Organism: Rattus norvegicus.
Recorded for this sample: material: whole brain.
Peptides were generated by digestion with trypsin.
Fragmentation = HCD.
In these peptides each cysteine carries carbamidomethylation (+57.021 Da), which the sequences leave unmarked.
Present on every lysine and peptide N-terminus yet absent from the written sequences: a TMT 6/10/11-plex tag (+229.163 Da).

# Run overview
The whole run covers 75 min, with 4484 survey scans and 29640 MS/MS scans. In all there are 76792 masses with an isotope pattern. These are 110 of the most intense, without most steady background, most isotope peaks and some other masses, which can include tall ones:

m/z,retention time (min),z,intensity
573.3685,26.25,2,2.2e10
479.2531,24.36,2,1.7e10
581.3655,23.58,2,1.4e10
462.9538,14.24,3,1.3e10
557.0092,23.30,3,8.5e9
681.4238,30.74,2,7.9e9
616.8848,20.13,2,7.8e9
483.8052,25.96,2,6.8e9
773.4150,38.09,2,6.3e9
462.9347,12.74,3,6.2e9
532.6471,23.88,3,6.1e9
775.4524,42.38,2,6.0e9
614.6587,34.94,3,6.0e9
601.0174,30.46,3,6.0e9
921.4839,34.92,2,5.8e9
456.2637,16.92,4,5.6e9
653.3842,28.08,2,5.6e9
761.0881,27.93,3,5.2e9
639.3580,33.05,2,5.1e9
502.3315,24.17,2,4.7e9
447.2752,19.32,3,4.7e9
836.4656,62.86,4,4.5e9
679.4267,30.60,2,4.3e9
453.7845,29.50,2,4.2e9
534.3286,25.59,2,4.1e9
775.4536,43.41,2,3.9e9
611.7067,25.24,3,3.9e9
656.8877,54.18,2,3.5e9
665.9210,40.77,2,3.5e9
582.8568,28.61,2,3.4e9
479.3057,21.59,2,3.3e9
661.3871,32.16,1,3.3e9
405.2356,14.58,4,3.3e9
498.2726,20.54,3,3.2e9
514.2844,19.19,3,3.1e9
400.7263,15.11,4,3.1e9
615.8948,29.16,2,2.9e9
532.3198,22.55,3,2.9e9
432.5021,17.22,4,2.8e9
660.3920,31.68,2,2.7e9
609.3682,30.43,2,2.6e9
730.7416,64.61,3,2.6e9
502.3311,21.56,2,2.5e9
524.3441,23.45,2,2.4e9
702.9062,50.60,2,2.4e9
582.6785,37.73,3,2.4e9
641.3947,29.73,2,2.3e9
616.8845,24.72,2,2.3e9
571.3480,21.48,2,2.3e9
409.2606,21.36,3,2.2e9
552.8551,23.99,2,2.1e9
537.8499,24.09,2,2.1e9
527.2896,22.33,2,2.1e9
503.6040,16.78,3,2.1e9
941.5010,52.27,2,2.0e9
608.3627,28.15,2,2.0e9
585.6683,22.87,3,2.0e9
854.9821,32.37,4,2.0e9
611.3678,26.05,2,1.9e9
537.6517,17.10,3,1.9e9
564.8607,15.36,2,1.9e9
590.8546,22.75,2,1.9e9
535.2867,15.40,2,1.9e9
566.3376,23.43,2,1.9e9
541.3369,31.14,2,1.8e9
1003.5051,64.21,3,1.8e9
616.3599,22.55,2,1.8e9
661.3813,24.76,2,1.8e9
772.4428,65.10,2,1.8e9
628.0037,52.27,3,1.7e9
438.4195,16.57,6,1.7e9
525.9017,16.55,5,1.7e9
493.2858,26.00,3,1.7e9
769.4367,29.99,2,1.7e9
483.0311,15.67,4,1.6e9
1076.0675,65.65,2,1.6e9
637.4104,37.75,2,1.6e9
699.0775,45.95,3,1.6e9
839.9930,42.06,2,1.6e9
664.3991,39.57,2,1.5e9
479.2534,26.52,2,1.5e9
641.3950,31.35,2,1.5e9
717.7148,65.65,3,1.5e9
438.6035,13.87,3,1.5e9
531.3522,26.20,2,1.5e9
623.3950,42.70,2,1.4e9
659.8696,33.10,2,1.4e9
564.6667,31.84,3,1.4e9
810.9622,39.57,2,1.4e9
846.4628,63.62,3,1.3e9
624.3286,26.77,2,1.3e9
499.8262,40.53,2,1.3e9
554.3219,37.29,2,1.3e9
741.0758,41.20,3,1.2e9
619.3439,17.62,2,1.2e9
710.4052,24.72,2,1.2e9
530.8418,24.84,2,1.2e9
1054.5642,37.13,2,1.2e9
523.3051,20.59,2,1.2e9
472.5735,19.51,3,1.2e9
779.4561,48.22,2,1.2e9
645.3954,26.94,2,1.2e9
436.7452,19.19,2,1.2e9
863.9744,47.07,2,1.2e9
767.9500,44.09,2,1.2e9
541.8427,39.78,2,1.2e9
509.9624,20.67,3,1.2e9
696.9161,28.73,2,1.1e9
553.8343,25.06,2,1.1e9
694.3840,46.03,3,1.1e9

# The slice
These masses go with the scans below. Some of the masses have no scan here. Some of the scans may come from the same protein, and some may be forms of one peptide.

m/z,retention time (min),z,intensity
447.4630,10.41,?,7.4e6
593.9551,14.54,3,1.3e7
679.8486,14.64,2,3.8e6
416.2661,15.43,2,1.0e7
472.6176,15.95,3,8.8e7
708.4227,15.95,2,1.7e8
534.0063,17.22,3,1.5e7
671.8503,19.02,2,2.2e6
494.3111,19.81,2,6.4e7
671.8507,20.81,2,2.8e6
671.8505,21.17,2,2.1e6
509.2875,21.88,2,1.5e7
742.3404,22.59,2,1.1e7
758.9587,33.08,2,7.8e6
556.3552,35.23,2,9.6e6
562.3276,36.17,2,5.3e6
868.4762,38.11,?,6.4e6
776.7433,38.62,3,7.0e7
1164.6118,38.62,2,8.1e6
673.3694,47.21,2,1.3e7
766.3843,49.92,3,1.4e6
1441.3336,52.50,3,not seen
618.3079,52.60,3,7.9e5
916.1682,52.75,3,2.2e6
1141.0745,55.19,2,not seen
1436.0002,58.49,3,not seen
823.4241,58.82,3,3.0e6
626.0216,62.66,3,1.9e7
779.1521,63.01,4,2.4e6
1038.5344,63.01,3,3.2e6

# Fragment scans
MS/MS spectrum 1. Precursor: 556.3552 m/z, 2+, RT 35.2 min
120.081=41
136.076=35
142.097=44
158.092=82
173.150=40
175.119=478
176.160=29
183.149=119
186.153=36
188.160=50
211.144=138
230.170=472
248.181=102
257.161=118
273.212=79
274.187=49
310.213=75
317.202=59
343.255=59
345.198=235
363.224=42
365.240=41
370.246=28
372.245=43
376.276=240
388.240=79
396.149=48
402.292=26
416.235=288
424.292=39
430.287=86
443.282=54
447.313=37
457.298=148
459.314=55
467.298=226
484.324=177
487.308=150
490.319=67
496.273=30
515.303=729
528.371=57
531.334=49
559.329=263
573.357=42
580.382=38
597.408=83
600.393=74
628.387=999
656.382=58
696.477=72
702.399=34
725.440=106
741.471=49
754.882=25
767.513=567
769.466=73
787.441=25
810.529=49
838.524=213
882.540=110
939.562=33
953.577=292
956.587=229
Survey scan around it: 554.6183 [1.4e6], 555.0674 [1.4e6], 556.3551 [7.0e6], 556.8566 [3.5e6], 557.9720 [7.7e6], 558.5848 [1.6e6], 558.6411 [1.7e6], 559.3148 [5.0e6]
Proposed sequence: DAVLPLVR (prob. 0.99)
Peak identities:
ion	m/z
y1-NH3	158.092
y1	175.119
int. LP-CO	183.149
int. LP	211.144
intact tag	230.170
y2-NH3	257.161
y2	274.187
int. VLP	310.213
a1	317.202
b1	345.198
y3-NH3	370.246
a2	388.240
b2	416.235
y4-NH3	467.298
y4	484.324
a3	487.308
b3	515.303
y5-NH3	580.382
y5	597.408
a4	600.393
b4	628.387
y6	696.477
b5	725.440
y7	767.513
a6	810.529
b6	838.524

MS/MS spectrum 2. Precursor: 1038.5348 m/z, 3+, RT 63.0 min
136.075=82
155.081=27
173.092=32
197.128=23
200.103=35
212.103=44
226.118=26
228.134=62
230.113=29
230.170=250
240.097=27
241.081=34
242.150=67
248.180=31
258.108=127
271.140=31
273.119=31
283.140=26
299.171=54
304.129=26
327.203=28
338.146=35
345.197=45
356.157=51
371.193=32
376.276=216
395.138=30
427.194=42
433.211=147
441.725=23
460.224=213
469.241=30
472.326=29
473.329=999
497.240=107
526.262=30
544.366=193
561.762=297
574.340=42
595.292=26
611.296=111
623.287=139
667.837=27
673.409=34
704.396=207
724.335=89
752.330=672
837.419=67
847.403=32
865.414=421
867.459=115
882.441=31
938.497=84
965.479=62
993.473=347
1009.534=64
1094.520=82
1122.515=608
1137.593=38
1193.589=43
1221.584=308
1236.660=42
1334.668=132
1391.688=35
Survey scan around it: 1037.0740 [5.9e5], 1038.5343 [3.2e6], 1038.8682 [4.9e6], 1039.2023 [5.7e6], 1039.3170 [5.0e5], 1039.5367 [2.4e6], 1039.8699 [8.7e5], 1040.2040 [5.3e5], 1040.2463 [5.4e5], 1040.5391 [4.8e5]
Proposed sequence: DDYELQEVIGSGATAVVQAAYCAPK (prob. 0.99)
Peak identities:
ion	m/z
immonium Y	136.075
int. AT-H2O	155.081
int. AT	173.092
int. QA	200.103
int. GAT-H2O	212.103
int. VQ	228.134
int. GAT	230.113
intact tag	230.170
int. QE-H2O	240.097
int. LQ	242.150
int. QE	258.108
int. QAA	271.140
int. GSGA	273.119
int. VQA	299.171
int. VVQ	327.203
b1	345.197
int. ELQ	371.193
y1	376.276
int. AYC	395.138
b2	460.224
y2	473.329
y3	544.366
a3	595.292
b3	623.287
y4	704.396
a4	724.335
b4	752.330
a5	837.419
b5-H2O	847.403
b5	865.414
y5	867.459
y6	938.497
a6	965.479
b6	993.473
y7	1009.534
a7	1094.520
b7	1122.515
y8	1137.593
a8	1193.589
b8	1221.584
y9	1236.660
b9	1334.668
b10	1391.688

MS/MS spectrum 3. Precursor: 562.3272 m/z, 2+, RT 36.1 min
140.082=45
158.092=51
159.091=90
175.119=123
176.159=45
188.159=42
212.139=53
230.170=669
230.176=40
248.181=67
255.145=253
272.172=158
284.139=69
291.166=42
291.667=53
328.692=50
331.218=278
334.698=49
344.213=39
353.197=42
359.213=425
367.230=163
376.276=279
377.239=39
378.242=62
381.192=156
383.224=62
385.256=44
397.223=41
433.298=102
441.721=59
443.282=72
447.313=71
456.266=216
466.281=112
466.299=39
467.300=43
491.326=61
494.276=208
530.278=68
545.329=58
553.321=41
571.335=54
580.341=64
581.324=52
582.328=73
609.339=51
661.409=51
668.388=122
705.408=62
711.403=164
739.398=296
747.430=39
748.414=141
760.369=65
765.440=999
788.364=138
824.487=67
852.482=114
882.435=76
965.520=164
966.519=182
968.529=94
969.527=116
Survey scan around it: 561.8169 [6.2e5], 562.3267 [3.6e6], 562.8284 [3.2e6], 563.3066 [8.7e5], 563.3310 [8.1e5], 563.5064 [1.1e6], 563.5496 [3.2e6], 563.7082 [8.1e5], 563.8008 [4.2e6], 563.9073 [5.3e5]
Proposed sequence: EPPWLPR (prob. 0.99)
Peak identities:
ion	m/z
y1-NH3	158.092
immonium W	159.091
y1	175.119
intact tag	230.170
y2-NH3	255.145
y2	272.172
int. PW	284.139
a1	331.218
y5²⁺	334.698
b1	359.213
int. PPW	381.192
y6²⁺	383.224
y3	385.256
int. PWL	397.223
b2	456.266
int. PPWL	494.276
b3	553.321
y4	571.335
y5	668.388
a4	711.403
b4	739.398
y6-NH3	748.414
y6	765.440
a5	824.487
b5	852.482

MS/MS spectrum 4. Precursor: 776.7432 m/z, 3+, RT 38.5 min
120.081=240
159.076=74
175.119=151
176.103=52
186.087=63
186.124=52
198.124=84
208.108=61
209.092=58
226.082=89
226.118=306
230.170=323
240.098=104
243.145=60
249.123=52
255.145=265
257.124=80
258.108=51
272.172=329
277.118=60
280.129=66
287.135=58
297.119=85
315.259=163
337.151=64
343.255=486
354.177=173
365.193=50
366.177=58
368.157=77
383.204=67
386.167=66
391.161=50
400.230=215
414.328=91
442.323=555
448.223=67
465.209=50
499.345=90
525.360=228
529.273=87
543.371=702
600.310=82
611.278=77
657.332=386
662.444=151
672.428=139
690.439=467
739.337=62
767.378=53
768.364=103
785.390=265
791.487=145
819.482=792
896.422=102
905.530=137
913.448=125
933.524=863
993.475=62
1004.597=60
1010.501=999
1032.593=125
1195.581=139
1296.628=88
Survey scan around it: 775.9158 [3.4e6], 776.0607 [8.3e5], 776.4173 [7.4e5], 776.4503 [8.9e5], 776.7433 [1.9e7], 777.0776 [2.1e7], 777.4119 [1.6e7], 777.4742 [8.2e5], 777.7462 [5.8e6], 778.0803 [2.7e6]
Proposed sequence: LVTFENVTGQPQQGAEQPR (prob. 0.99)
Peak identities:
ion	m/z
immonium F	120.081
int. TG	159.076
y1	175.119
int. GQ	186.087
int. QP-CO	198.124
int. QP	226.118
intact tag	230.170
int. EQ-H2O	240.098
int. TF	249.123
y2-NH3	255.145
int. QQ	257.124
int. EQ	258.108
y2	272.172
int. FE	277.118
int. TGQ	287.135
a1	315.259
b1	343.255
int. QPQ	354.177
y3-NH3	383.204
int. QGAE	386.167
int. FEN	391.161
y3	400.230
a2	414.328
b2	442.323
y8-H2O²⁺	448.223
b3-H2O	525.360
y4	529.273
b3	543.371
y5	600.310
int. PQQGAE	611.278
y6	657.332
a4	662.444
b4-H2O	672.428
b4	690.439
y7-H2O	767.378
y7-NH3	768.364
y7	785.390
a5	791.487
b5	819.482
y8-NH3	896.422
a6	905.530
y8	913.448
b6	933.524
a7	1004.597
y9	1010.501
b7	1032.593
y11	1195.581
y12	1296.628

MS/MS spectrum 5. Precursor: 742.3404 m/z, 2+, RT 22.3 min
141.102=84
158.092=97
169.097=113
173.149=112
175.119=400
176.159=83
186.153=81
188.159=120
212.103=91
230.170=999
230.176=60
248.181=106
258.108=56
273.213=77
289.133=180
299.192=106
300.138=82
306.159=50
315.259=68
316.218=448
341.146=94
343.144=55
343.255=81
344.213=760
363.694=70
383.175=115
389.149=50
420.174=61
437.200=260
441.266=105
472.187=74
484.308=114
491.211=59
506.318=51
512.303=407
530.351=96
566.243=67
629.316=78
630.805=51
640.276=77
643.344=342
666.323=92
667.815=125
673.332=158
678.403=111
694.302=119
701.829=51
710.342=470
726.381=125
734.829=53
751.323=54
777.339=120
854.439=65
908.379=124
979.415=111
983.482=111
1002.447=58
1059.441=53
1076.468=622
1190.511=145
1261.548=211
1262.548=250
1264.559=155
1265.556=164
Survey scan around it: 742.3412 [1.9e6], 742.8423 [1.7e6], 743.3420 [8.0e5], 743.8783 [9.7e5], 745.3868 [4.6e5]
Proposed sequence: NPAMM(ox)QEMMR (prob. 0.98)
Peak identities:
ion	m/z
y1-NH3	158.092
y1	175.119
intact tag	230.170
y2-NH3	289.133
int. PAM	300.138
y2	306.159
a1	316.218
b1	344.213
int. QEM	389.149
y3-NH3	420.174
y3	437.200
b2	441.266
a3	484.308
b3	512.303
y4	566.243
b4	643.344
y5	694.302
precursor-CH4SO²⁺	710.342
b5-CH4SO	726.381
y6-CH4SO	777.339
b6-CH4SO	854.439
y7-CH4SO	908.379
y8-CH4SO	979.415
b7-CH4SO	983.482
y9-CH4SO	1076.468

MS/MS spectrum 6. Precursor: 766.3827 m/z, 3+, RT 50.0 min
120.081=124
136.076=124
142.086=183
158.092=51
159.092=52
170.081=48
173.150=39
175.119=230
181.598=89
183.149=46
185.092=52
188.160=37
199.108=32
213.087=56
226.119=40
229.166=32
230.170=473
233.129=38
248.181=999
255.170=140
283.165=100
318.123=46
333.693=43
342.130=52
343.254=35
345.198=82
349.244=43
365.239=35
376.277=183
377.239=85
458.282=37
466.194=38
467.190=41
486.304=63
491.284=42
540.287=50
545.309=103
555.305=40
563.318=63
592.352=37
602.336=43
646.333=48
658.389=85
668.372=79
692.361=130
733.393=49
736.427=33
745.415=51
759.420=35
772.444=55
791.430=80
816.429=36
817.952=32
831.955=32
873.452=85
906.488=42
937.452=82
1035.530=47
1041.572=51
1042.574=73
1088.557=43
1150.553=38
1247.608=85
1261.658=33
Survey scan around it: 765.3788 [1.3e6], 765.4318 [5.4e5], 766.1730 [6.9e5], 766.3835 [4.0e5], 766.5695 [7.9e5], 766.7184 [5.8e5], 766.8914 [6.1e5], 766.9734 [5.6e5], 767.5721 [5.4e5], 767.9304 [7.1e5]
Proposed sequence: M(ox)ESLSSGIPDEFICPITR (prob. 0.99)
Peak identities:
ion	m/z
immonium F	120.081
y1-NH3	158.092
y1	175.119
intact tag	230.170
y4	486.304
y5	646.333
y6	759.420
b6-CH4SO	816.429
b7-CH4SO	873.452
y7	906.488
b7	937.452
y8	1035.530
y9	1150.553
y10	1247.608

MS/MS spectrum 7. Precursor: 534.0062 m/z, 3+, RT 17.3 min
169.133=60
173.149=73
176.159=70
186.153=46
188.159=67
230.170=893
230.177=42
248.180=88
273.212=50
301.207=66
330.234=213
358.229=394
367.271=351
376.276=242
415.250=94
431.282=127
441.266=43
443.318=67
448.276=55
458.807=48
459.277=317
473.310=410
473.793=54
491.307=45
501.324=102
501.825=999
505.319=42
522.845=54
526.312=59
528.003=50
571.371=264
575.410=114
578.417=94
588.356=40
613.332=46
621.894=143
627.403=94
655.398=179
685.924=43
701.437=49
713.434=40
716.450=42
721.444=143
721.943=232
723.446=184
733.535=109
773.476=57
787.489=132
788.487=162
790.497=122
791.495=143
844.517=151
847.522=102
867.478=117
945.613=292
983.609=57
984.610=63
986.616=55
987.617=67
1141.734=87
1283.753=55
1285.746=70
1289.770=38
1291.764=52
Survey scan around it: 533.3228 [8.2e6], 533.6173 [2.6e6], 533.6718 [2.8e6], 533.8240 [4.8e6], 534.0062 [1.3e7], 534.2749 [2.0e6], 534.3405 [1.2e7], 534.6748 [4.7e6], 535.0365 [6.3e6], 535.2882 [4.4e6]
Proposed sequence: QTPVPDKK (prob. 0.99)
Peak identities:
ion	m/z
intact tag	230.170
a1	330.234
b1	358.229
y2²⁺	367.271
y1	376.276
a2	431.282
b2-H2O	441.266
b2	459.277
y4²⁺	473.310
y5²⁺	522.845
precursor-H2O³⁺	528.003
y6²⁺	571.371
y7²⁺	621.894
a4	627.403
b4	655.398
y2	733.535
b6	867.478
y4	945.613
y6	1141.734

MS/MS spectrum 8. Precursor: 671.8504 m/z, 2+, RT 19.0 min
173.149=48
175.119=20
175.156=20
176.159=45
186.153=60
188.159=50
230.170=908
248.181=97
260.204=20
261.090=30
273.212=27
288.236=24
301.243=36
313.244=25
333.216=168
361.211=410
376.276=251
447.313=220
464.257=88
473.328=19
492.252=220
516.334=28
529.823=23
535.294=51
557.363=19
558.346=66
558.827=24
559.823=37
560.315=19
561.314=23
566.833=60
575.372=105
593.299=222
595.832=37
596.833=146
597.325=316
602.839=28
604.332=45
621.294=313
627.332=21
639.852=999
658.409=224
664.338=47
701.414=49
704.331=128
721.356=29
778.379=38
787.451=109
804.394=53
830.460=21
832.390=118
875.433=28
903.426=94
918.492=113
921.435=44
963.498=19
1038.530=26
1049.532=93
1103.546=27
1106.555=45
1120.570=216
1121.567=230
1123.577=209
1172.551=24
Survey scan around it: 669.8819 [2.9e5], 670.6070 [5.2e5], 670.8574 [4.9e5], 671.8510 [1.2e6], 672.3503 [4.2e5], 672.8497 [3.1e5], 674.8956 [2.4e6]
Proposed sequence: MMEM(ox)QAK (prob. 0.98)
Peak identities:
ion	m/z
intact tag	230.170
a1	333.216
b1	361.211
y1	376.276
y2	447.313
a2	464.257
b2	492.252
y3-H2O	557.363
y3-NH3	558.346
y3	575.372
a3	593.299
b3	621.294
precursor-CH4SO²⁺	639.852
y4-CH4SO	658.409
b4-CH4SO	704.331
y5-CH4SO	787.451
b5-CH4SO	832.390
b6-CH4SO	903.426
y6-CH4SO	918.492

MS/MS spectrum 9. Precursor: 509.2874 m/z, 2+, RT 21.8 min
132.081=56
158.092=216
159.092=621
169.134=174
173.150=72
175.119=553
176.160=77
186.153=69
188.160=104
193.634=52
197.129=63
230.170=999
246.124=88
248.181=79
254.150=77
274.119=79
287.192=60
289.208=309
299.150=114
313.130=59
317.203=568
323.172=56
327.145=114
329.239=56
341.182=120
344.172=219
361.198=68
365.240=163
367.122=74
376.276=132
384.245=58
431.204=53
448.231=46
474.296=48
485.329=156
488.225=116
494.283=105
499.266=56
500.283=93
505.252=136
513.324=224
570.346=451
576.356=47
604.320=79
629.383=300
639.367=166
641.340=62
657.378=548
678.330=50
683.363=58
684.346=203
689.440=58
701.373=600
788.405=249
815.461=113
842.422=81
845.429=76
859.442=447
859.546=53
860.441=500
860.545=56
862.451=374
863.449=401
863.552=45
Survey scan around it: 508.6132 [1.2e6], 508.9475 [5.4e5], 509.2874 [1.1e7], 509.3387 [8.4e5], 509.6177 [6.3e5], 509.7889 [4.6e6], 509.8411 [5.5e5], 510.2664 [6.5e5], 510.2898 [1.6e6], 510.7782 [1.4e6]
Proposed sequence: SPVGSWR (prob. 0.99)
Peak identities:
ion	m/z
y1-NH3	158.092
immonium W	159.092
int. PV-CO	169.134
y1	175.119
int. PV	197.129
intact tag	230.170
int. SW-CO	246.124
int. PVG	254.150
int. SW	274.119
a1	289.208
b1	317.203
int. PVGS	341.182
y2-NH3	344.172
y2	361.198
y3-NH3	431.204
y3	448.231
a3	485.329
y4-NH3	488.225
precursor-H2O²⁺	500.283
y4	505.252
b3	513.324
b4	570.346
y5	604.320
a5	629.383
b5-H2O	639.367
b5	657.378
y6-H2O	683.363
y6-NH3	684.346
y6	701.373

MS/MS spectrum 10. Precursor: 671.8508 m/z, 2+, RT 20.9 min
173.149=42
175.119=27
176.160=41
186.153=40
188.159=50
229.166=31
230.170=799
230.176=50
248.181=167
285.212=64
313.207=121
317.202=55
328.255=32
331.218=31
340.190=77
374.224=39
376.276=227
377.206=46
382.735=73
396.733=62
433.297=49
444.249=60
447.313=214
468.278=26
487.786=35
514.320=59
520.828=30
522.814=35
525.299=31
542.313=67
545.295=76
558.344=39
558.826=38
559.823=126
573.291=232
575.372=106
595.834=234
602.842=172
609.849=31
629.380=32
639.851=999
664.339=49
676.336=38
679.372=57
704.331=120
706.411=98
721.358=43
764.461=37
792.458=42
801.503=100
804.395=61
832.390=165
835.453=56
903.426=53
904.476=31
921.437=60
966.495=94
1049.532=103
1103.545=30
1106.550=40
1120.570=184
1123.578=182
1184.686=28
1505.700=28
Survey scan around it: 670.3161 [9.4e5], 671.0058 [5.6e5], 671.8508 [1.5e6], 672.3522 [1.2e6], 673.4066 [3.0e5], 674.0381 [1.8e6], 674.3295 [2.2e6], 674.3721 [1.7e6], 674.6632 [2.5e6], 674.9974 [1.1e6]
The same precursor as scan 8, but 2 min later. A modification may sit on another residue here, which would move the fragments between the two sites. The peaks in common include scan 8's y1, y2 and y3.
Proposed sequence: M(ox)MEMQAK (prob. 0.90)
Peak identities:
ion	m/z
intact tag	230.170
y1	376.276
b1	377.206
b2-CH4SO	444.249
y2	447.313
y3-NH3	558.344
b3-CH4SO	573.291
y3	575.372
precursor-CH4SO²⁺	639.851
b4-CH4SO	704.331
y4	706.411
b5-CH4SO	832.390
y5	835.453
b6-CH4SO	903.426
y6	966.495

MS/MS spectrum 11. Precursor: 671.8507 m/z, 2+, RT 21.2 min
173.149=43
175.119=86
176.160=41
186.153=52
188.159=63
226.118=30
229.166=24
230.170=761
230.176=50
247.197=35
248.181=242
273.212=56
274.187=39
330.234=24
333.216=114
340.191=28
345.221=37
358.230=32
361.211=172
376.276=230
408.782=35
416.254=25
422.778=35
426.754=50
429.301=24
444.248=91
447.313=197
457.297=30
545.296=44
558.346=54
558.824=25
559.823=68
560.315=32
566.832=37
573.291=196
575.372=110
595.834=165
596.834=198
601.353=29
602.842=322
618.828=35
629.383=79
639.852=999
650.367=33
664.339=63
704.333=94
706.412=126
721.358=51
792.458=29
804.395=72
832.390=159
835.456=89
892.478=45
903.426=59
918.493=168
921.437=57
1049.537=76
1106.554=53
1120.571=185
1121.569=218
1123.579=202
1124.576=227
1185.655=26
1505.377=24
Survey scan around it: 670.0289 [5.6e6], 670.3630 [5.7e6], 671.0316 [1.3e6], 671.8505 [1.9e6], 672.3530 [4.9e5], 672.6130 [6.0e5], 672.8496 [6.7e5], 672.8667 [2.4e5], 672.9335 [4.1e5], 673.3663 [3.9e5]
Same precursor as scan 10 and at about the same time. A modification may sit on another residue here, which would move the fragments between the two sites. Recurring here: scan 10's y1, y2, y3, y4 and y5.
Proposed sequence: MM(ox)EMQAK (prob. 0.98)
Peak identities:
ion	m/z
intact tag	230.170
a1	333.216
b1	361.211
y1	376.276
y2-H2O	429.301
b2-CH4SO	444.248
y2	447.313
y3-NH3	558.346
b3-CH4SO	573.291
y3	575.372
precursor-CH4SO²⁺	639.852
b4-CH4SO	704.333
y4	706.412
b5-CH4SO	832.390
y5	835.456
b6-CH4SO	903.426
y6-CH4SO	918.493

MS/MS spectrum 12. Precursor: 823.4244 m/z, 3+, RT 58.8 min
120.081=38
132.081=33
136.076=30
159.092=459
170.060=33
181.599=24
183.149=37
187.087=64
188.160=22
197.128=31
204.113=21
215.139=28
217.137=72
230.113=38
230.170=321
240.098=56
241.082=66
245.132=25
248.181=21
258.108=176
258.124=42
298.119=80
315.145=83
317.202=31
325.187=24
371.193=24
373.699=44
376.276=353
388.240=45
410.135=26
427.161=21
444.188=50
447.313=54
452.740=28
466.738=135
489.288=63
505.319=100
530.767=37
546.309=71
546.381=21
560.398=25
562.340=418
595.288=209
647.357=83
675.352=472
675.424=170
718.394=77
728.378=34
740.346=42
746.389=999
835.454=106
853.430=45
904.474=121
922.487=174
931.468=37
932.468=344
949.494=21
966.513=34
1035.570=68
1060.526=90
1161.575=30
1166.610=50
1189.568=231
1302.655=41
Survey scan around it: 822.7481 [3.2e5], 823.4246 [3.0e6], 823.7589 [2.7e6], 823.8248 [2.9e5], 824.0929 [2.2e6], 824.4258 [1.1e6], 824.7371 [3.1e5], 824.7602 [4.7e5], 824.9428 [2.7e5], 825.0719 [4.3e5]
Proposed sequence: SATGEAWQEIMLSCLGEK (prob. 0.99)
Peak identities:
ion	m/z
immonium W	159.092
int. IM-CO	217.137
int. ATG	230.113
intact tag	230.170
int. QE-H2O	240.098
int. IM	245.132
int. QE	258.108
int. AW	258.124
int. WQ	315.145
b1	317.202
int. QEI	371.193
y1	376.276
b2	388.240
int. WQE	444.188
y6-H2O²⁺	452.740
b3	489.288
y2	505.319
b4	546.309
y3	562.340
a5	647.357
b5	675.352
y4	675.424
a6	718.394
b6-H2O	728.378
b6	746.389
y5	835.454
y12-NH3²⁺	853.430
y6-H2O	904.474
y6	922.487
b7	932.468
y7	1035.570
b8	1060.526
a9	1161.575
y8	1166.610
b9	1189.568
b10	1302.655

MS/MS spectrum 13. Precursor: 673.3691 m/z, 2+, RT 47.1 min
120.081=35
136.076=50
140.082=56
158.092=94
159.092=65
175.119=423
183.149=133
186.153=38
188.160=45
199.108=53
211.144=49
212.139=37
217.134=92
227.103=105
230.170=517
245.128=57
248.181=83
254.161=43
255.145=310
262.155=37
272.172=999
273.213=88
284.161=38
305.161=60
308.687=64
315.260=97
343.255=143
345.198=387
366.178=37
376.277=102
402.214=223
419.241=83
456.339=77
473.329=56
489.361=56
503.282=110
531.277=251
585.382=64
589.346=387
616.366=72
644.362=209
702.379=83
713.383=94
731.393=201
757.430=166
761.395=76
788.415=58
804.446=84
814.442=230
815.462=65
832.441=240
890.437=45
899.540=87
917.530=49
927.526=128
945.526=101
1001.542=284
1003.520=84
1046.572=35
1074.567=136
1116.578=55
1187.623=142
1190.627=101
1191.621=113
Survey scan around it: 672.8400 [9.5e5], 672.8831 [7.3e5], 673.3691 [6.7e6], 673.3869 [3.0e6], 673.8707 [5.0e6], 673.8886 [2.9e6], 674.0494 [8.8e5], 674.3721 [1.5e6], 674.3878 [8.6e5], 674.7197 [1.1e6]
Proposed sequence: DWLSTLEPR (prob. 0.99)
Peak identities:
ion	m/z
y1-NH3	158.092
immonium W	159.092
y1	175.119
int. EP-CO	199.108
int. EP	227.103
intact tag	230.170
y2-H2O	254.161
y2-NH3	255.145
y2	272.172
b1	345.198
a2	503.282
b2	531.277
a3	616.366
b3	644.362
y6	702.379
b4-H2O	713.383
b4	731.393
a5	804.446
y7	815.462
b5	832.441
a6	917.530
b6	945.526
y8	1001.542
a7	1046.572
b7	1074.567

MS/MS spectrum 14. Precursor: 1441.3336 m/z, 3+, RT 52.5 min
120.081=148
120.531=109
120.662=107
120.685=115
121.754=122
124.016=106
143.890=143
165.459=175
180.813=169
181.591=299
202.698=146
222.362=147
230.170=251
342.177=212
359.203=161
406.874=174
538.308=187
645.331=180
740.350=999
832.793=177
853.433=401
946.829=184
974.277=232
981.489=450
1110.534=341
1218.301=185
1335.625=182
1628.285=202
Proposed sequence: MYTDIQEPM(ox)LNAAQEQFGGNPFATVGSSSSSGEGTQPSR (prob. 0.60)
Peak identities:
ion	m/z
immonium F	120.081
intact tag	230.170
y3-NH3	342.177
y3	359.203
y6	645.331
b4	740.350
b5	853.433
b6	981.489
b7	1110.534

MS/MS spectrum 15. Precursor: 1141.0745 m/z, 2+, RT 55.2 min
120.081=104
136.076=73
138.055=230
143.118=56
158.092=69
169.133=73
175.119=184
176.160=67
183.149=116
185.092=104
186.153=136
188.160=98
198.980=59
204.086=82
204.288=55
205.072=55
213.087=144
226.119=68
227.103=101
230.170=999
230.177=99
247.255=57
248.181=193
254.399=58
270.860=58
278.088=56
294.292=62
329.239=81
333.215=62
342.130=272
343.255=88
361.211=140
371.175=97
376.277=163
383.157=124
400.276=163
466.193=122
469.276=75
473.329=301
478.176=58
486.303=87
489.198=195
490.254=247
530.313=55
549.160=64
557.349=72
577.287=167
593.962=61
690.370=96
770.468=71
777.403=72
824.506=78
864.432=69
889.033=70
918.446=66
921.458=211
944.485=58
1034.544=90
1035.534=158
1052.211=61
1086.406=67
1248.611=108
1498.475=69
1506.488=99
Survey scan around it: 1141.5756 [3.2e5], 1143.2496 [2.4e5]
Relative to scan 6, the neutral mass is about 15.99 Da lighter. Recurring here: scan 6's y1, y4 and y8. Shifted by that mass: that scan's b7 to 921.458.
Proposed sequence: MESLSSGIPDEFICPITR (prob. 0.99)
Peak identities:
ion	m/z
immonium F	120.081
y1-NH3	158.092
y1	175.119
intact tag	230.170
a1	333.215
int. PDE	342.130
b1	361.211
int. ICP	371.175
y4-NH3	469.276
y4	486.303
int. PDEF	489.198
b2	490.254
b3	577.287
b4	690.370
b5	777.403
b6	864.432
b7	921.458
b8	1034.544
y8	1035.534

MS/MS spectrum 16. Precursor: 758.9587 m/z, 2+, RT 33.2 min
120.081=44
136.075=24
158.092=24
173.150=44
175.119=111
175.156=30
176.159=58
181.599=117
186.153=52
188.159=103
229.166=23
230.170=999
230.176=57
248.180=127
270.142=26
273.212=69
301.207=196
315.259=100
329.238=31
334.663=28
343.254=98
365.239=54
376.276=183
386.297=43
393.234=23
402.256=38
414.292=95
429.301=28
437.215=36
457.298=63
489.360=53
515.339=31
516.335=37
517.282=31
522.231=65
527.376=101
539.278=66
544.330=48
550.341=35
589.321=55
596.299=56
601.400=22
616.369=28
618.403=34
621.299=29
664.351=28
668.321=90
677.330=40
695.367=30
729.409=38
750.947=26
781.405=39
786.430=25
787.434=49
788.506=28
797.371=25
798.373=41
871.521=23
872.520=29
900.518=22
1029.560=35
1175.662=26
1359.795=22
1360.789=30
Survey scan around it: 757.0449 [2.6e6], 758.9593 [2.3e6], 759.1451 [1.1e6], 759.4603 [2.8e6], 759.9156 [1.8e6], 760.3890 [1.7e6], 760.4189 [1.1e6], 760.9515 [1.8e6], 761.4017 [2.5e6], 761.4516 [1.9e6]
Proposed sequence: INSANGLEIK (prob. 0.99)
Peak identities:
ion	m/z
intact tag	230.170
a1	315.259
b1	343.254
y1	376.276
a2	429.301
b2	457.298
y2	489.360
a3	516.335
b3	544.330
y3	618.403
b5	729.409
b6	786.430
y5	788.506

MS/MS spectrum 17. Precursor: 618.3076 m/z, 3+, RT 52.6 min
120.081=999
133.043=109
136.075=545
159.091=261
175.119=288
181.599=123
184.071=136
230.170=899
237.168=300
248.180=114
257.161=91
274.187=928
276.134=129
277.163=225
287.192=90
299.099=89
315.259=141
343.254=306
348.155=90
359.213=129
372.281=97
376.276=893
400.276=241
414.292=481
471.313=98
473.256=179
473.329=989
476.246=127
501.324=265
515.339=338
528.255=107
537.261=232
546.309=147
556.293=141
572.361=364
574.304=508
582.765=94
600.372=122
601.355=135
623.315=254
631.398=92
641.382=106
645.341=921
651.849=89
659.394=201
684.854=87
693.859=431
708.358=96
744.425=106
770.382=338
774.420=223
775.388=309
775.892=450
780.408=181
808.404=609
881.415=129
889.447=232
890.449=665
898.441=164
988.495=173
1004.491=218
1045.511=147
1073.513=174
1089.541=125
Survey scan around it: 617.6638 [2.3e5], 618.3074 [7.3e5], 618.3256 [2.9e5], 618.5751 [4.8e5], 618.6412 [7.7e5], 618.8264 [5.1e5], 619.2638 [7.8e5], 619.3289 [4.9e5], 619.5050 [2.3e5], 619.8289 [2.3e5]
Proposed sequence: ENTAYFQFFSDVR (prob. 0.99)
Peak identities:
ion	m/z
immonium F	120.081
immonium Y	136.075
y1	175.119
intact tag	230.170
y2-NH3	257.161
y2	274.187
b1	359.213
b2	473.256
y4	476.246
a3	546.309
b3-H2O	556.293
b3	574.304
y5	623.315
b4	645.341
y6	770.382
a5	780.408
b5	808.404
y7-NH3	881.415
y7	898.441
y8	1045.511

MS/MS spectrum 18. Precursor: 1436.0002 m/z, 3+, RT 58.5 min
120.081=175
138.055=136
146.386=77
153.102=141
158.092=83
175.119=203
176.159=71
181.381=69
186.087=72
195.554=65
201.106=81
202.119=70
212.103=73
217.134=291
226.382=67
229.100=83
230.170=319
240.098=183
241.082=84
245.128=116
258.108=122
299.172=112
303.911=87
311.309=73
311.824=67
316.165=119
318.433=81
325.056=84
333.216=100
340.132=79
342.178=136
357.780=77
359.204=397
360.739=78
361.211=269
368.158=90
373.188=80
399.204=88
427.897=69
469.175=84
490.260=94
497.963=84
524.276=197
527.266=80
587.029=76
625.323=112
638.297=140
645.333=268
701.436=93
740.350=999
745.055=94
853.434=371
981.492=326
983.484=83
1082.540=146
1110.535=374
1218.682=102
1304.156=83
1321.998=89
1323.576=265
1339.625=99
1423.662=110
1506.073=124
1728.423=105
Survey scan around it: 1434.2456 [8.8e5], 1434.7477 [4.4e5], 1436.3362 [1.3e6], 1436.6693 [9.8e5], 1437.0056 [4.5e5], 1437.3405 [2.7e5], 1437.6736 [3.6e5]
Proposed sequence: MYTDIQEPMLNAAQEQFGGNPFATVGSSSSSGEGTQPSR (prob. 0.90)
Peak identities:
ion	m/z
immonium F	120.081
y1-NH3	158.092
y1	175.119
int. NA	186.087
int. PM-CO	201.106
int. NP	212.103
int. PF-CO	217.134
int. PM	229.100
intact tag	230.170
int. QE-H2O	240.098
int. PF	245.128
int. QE	258.108
int. LNA	299.172
int. PFA	316.165
a1	333.216
y3-NH3	342.178
y3	359.204
b1	361.211
b2	524.276
int. PMLNA	527.266
b3	625.323
y6	645.333
b4	740.350
b5	853.434
b6	981.492
a7	1082.540
b7	1110.535
y14	1323.576

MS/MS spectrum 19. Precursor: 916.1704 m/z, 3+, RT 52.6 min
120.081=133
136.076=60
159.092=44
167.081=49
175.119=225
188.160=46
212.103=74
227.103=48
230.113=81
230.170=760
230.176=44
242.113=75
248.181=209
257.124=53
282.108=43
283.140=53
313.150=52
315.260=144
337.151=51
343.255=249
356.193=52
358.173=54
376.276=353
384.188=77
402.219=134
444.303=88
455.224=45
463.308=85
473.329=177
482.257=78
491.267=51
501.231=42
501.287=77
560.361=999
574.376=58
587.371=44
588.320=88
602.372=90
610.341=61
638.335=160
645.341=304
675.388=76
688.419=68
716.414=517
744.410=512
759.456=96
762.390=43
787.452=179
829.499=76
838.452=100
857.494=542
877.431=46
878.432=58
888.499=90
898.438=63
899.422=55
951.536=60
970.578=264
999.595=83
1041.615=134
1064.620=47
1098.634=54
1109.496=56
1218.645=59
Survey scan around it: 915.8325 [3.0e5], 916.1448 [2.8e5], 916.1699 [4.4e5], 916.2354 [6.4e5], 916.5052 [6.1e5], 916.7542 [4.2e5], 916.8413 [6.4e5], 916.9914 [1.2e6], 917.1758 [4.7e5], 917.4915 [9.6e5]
Proposed sequence: GDVSGVLIAGGENGNIILYDPSK (prob. 0.99)
Peak identities:
ion	m/z
immonium Y	136.076
intact tag	230.170
y1	376.276
b2	402.219
y2	463.308
b3	501.287
y3	560.361
b4	588.320
b5	645.341
y4	675.388
a6	716.414
b6	744.410
a7	829.499
y5	838.452
b7	857.494
y6	951.536
b8	970.578
b9	1041.615
y7	1064.620
b10	1098.634

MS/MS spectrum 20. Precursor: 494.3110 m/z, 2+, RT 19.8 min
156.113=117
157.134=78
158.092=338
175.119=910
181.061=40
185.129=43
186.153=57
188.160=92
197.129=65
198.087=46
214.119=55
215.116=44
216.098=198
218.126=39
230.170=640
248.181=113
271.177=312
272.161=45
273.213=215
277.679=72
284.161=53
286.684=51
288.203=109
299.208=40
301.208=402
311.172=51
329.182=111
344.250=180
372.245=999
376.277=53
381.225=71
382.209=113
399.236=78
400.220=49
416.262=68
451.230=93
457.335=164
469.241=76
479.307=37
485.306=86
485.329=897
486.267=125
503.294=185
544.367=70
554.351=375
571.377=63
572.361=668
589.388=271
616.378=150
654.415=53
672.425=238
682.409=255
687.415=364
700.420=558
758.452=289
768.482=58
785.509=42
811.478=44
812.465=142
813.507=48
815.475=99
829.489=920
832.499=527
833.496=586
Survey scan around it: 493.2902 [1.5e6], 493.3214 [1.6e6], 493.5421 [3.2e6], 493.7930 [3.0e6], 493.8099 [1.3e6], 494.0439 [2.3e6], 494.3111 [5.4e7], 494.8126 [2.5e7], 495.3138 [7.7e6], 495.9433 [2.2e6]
Proposed sequence: AAISQLR (prob. 0.99)
Peak identities:
ion	m/z
int. AI-CO	157.134
y1-NH3	158.092
y1	175.119
int. AI	185.129
int. SQ-H2O	198.087
int. SQ	216.098
intact tag	230.170
y2-NH3	271.177
int. AIS	272.161
a1	273.213
y2	288.203
b1	301.208
int. ISQ-H2O	311.172
int. ISQ	329.182
a2	344.250
b2	372.245
y3-NH3	399.236
int. AISQ	400.220
y3	416.262
a3	457.335
precursor-H2O²⁺	485.306
b3	485.329
y4-NH3	486.267
y4	503.294
a4	544.367
b4-H2O	554.351
b4	572.361
y5	616.378
a5	672.425
b5-H2O	682.409
y6	687.415
b5	700.420
a6	785.509
b6	813.507

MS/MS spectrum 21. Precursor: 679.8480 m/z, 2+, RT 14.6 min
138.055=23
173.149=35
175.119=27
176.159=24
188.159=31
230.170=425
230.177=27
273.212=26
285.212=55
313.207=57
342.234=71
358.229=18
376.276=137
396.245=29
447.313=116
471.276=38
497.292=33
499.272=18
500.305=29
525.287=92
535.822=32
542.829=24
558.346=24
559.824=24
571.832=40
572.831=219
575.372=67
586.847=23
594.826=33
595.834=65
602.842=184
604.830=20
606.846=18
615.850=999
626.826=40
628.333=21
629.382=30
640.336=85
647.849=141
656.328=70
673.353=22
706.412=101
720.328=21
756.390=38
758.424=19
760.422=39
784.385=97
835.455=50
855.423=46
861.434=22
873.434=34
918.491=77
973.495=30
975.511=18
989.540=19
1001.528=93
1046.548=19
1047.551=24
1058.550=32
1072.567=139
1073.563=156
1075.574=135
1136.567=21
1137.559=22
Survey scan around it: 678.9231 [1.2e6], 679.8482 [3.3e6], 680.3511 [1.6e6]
Compared with scan 10, the neutral mass is about 15.99 Da heavier. Recurring here: scan 10's y1, y2, y3, y4 and y5.
Proposed sequence: M(ox)M(ox)EMQAK (prob. 0.90)
Peak identities:
ion	m/z
intact tag	230.170
y1	376.276
y2	447.313
y3-NH3	558.346
y3	575.372
precursor-CH4SO²⁺	647.849
y4	706.412
b4-CH4SO	720.328
y5	835.455
y6-CH4SO	918.491

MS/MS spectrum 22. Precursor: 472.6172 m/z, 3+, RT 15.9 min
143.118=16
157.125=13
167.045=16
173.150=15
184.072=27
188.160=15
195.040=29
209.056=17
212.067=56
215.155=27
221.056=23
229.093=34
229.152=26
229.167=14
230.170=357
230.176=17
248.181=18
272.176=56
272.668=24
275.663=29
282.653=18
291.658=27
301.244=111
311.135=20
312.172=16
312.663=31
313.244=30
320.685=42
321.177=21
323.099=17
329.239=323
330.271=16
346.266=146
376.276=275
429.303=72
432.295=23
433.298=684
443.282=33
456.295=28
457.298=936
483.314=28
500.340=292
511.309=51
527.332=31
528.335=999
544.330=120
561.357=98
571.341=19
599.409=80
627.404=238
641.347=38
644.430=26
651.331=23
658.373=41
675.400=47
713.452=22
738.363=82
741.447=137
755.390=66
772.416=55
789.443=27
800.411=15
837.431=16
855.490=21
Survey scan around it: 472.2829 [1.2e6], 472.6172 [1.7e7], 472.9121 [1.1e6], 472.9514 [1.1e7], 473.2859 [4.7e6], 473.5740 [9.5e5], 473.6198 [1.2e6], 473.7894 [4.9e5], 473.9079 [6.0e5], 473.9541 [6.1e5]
Proposed sequence: VQAVNNQGK (prob. 0.99)
Peak identities:
ion	m/z
int. NN	229.093
intact tag	230.170
y3-NH3²⁺	272.668
a1	301.244
b1	329.239
y1	376.276
a2	429.303
y2	433.298
b2	457.298
a3	500.340
b3-NH3	511.309
b3	528.335
y3-NH3	544.330
y3	561.357
a4	599.409
b4	627.404
y4-NH3	658.373
y4	675.400
a5	713.452
b5	741.447
y5-NH3	772.416
y5	789.443
b6	855.490

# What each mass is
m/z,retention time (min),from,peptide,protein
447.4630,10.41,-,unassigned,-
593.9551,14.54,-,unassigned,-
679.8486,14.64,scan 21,M(ox)M(ox)EMQAK,Kif3a
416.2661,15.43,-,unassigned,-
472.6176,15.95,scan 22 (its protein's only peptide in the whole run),VQAVNNQGK,L1cam (rests on one peptide)
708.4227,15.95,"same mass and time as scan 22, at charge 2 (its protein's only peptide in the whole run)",VQAVNNQGK,L1cam (rests on one peptide)
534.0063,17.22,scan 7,QTPVPDKK,Kif3a
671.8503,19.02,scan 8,MMEM(ox)QAK,Kif3a
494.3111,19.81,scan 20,AAISQLR,Oxsr1
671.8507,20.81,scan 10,M(ox)MEMQAK,Kif3a
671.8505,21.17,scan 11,MM(ox)EMQAK,Kif3a
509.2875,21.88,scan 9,SPVGSWR,Arhgap32
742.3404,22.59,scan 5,NPAMM(ox)QEMMR,Ubqln2
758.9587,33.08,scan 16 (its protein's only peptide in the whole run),INSANGLEIK,Lsamp (rests on one peptide)
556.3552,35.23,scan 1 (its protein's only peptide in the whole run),DAVLPLVR,Rasa2 (rests on one peptide)
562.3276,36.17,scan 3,EPPWLPR,Cacna1e
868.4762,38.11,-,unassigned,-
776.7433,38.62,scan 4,LVTFENVTGQPQQGAEQPR,Sec31a
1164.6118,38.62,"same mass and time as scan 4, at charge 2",LVTFENVTGQPQQGAEQPR,Sec31a
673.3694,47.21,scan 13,DWLSTLEPR,Vps51
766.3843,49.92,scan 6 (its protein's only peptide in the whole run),M(ox)ESLSSGIPDEFICPITR,Wdsub1 (rests on one peptide)
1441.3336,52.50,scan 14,MYTDIQEPM(ox)LNAAQEQFGGNPFATVGSSSSSGEGTQPSR (uncertain),"Ubqln2, if the peptide is right"
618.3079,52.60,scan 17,ENTAYFQFFSDVR,Plec
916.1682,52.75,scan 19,GDVSGVLIAGGENGNIILYDPSK,Sec31a
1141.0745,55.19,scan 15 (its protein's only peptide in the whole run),MESLSSGIPDEFICPITR,Wdsub1 (rests on one peptide)
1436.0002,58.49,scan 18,MYTDIQEPMLNAAQEQFGGNPFATVGSSSSSGEGTQPSR,Ubqln2
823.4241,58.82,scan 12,SATGEAWQEIMLSCLGEK,Cacna1e
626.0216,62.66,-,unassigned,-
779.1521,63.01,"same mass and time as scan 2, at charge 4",DDYELQEVIGSGATAVVQAAYCAPK,Oxsr1
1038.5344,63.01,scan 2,DDYELQEVIGSGATAVVQAAYCAPK,Oxsr1

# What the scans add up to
- Scans 2 and 20: 2 peptides of Serine/threonine-protein kinase OSR1 (Oxsr1, A0A8I5ZNK2). These scans cover residues 15-39 and 352-358 of its 528 residues.
- Scans 3 and 12: 2 peptides of Voltage-dependent R-type calcium channel subunit alpha-1E (Cacna1e, Q07652). These scans cover residues 831-837 and 1611-1628 of its 2222 residues.
- Scans 4 and 19: 2 peptides of Protein transport protein Sec31A (Sec31a, Q9Z2Q1). These scans cover residues 83-105 and 404-422 of its 1249 residues.
- Scans 5 and 18: 2 peptides of Ubiquilin 2 (Ubqln2, D4AA63). These scans cover residues 252-261 and 283-321 of its 638 residues. Scan 14 may belong here too.
- Scans 7, 8, 10, 11 and 21: 2 peptides of Kinesin-like protein (Kif3a, A0A8I6AP89). These scans cover residues 419-425 and 632-639 of its 720 residues.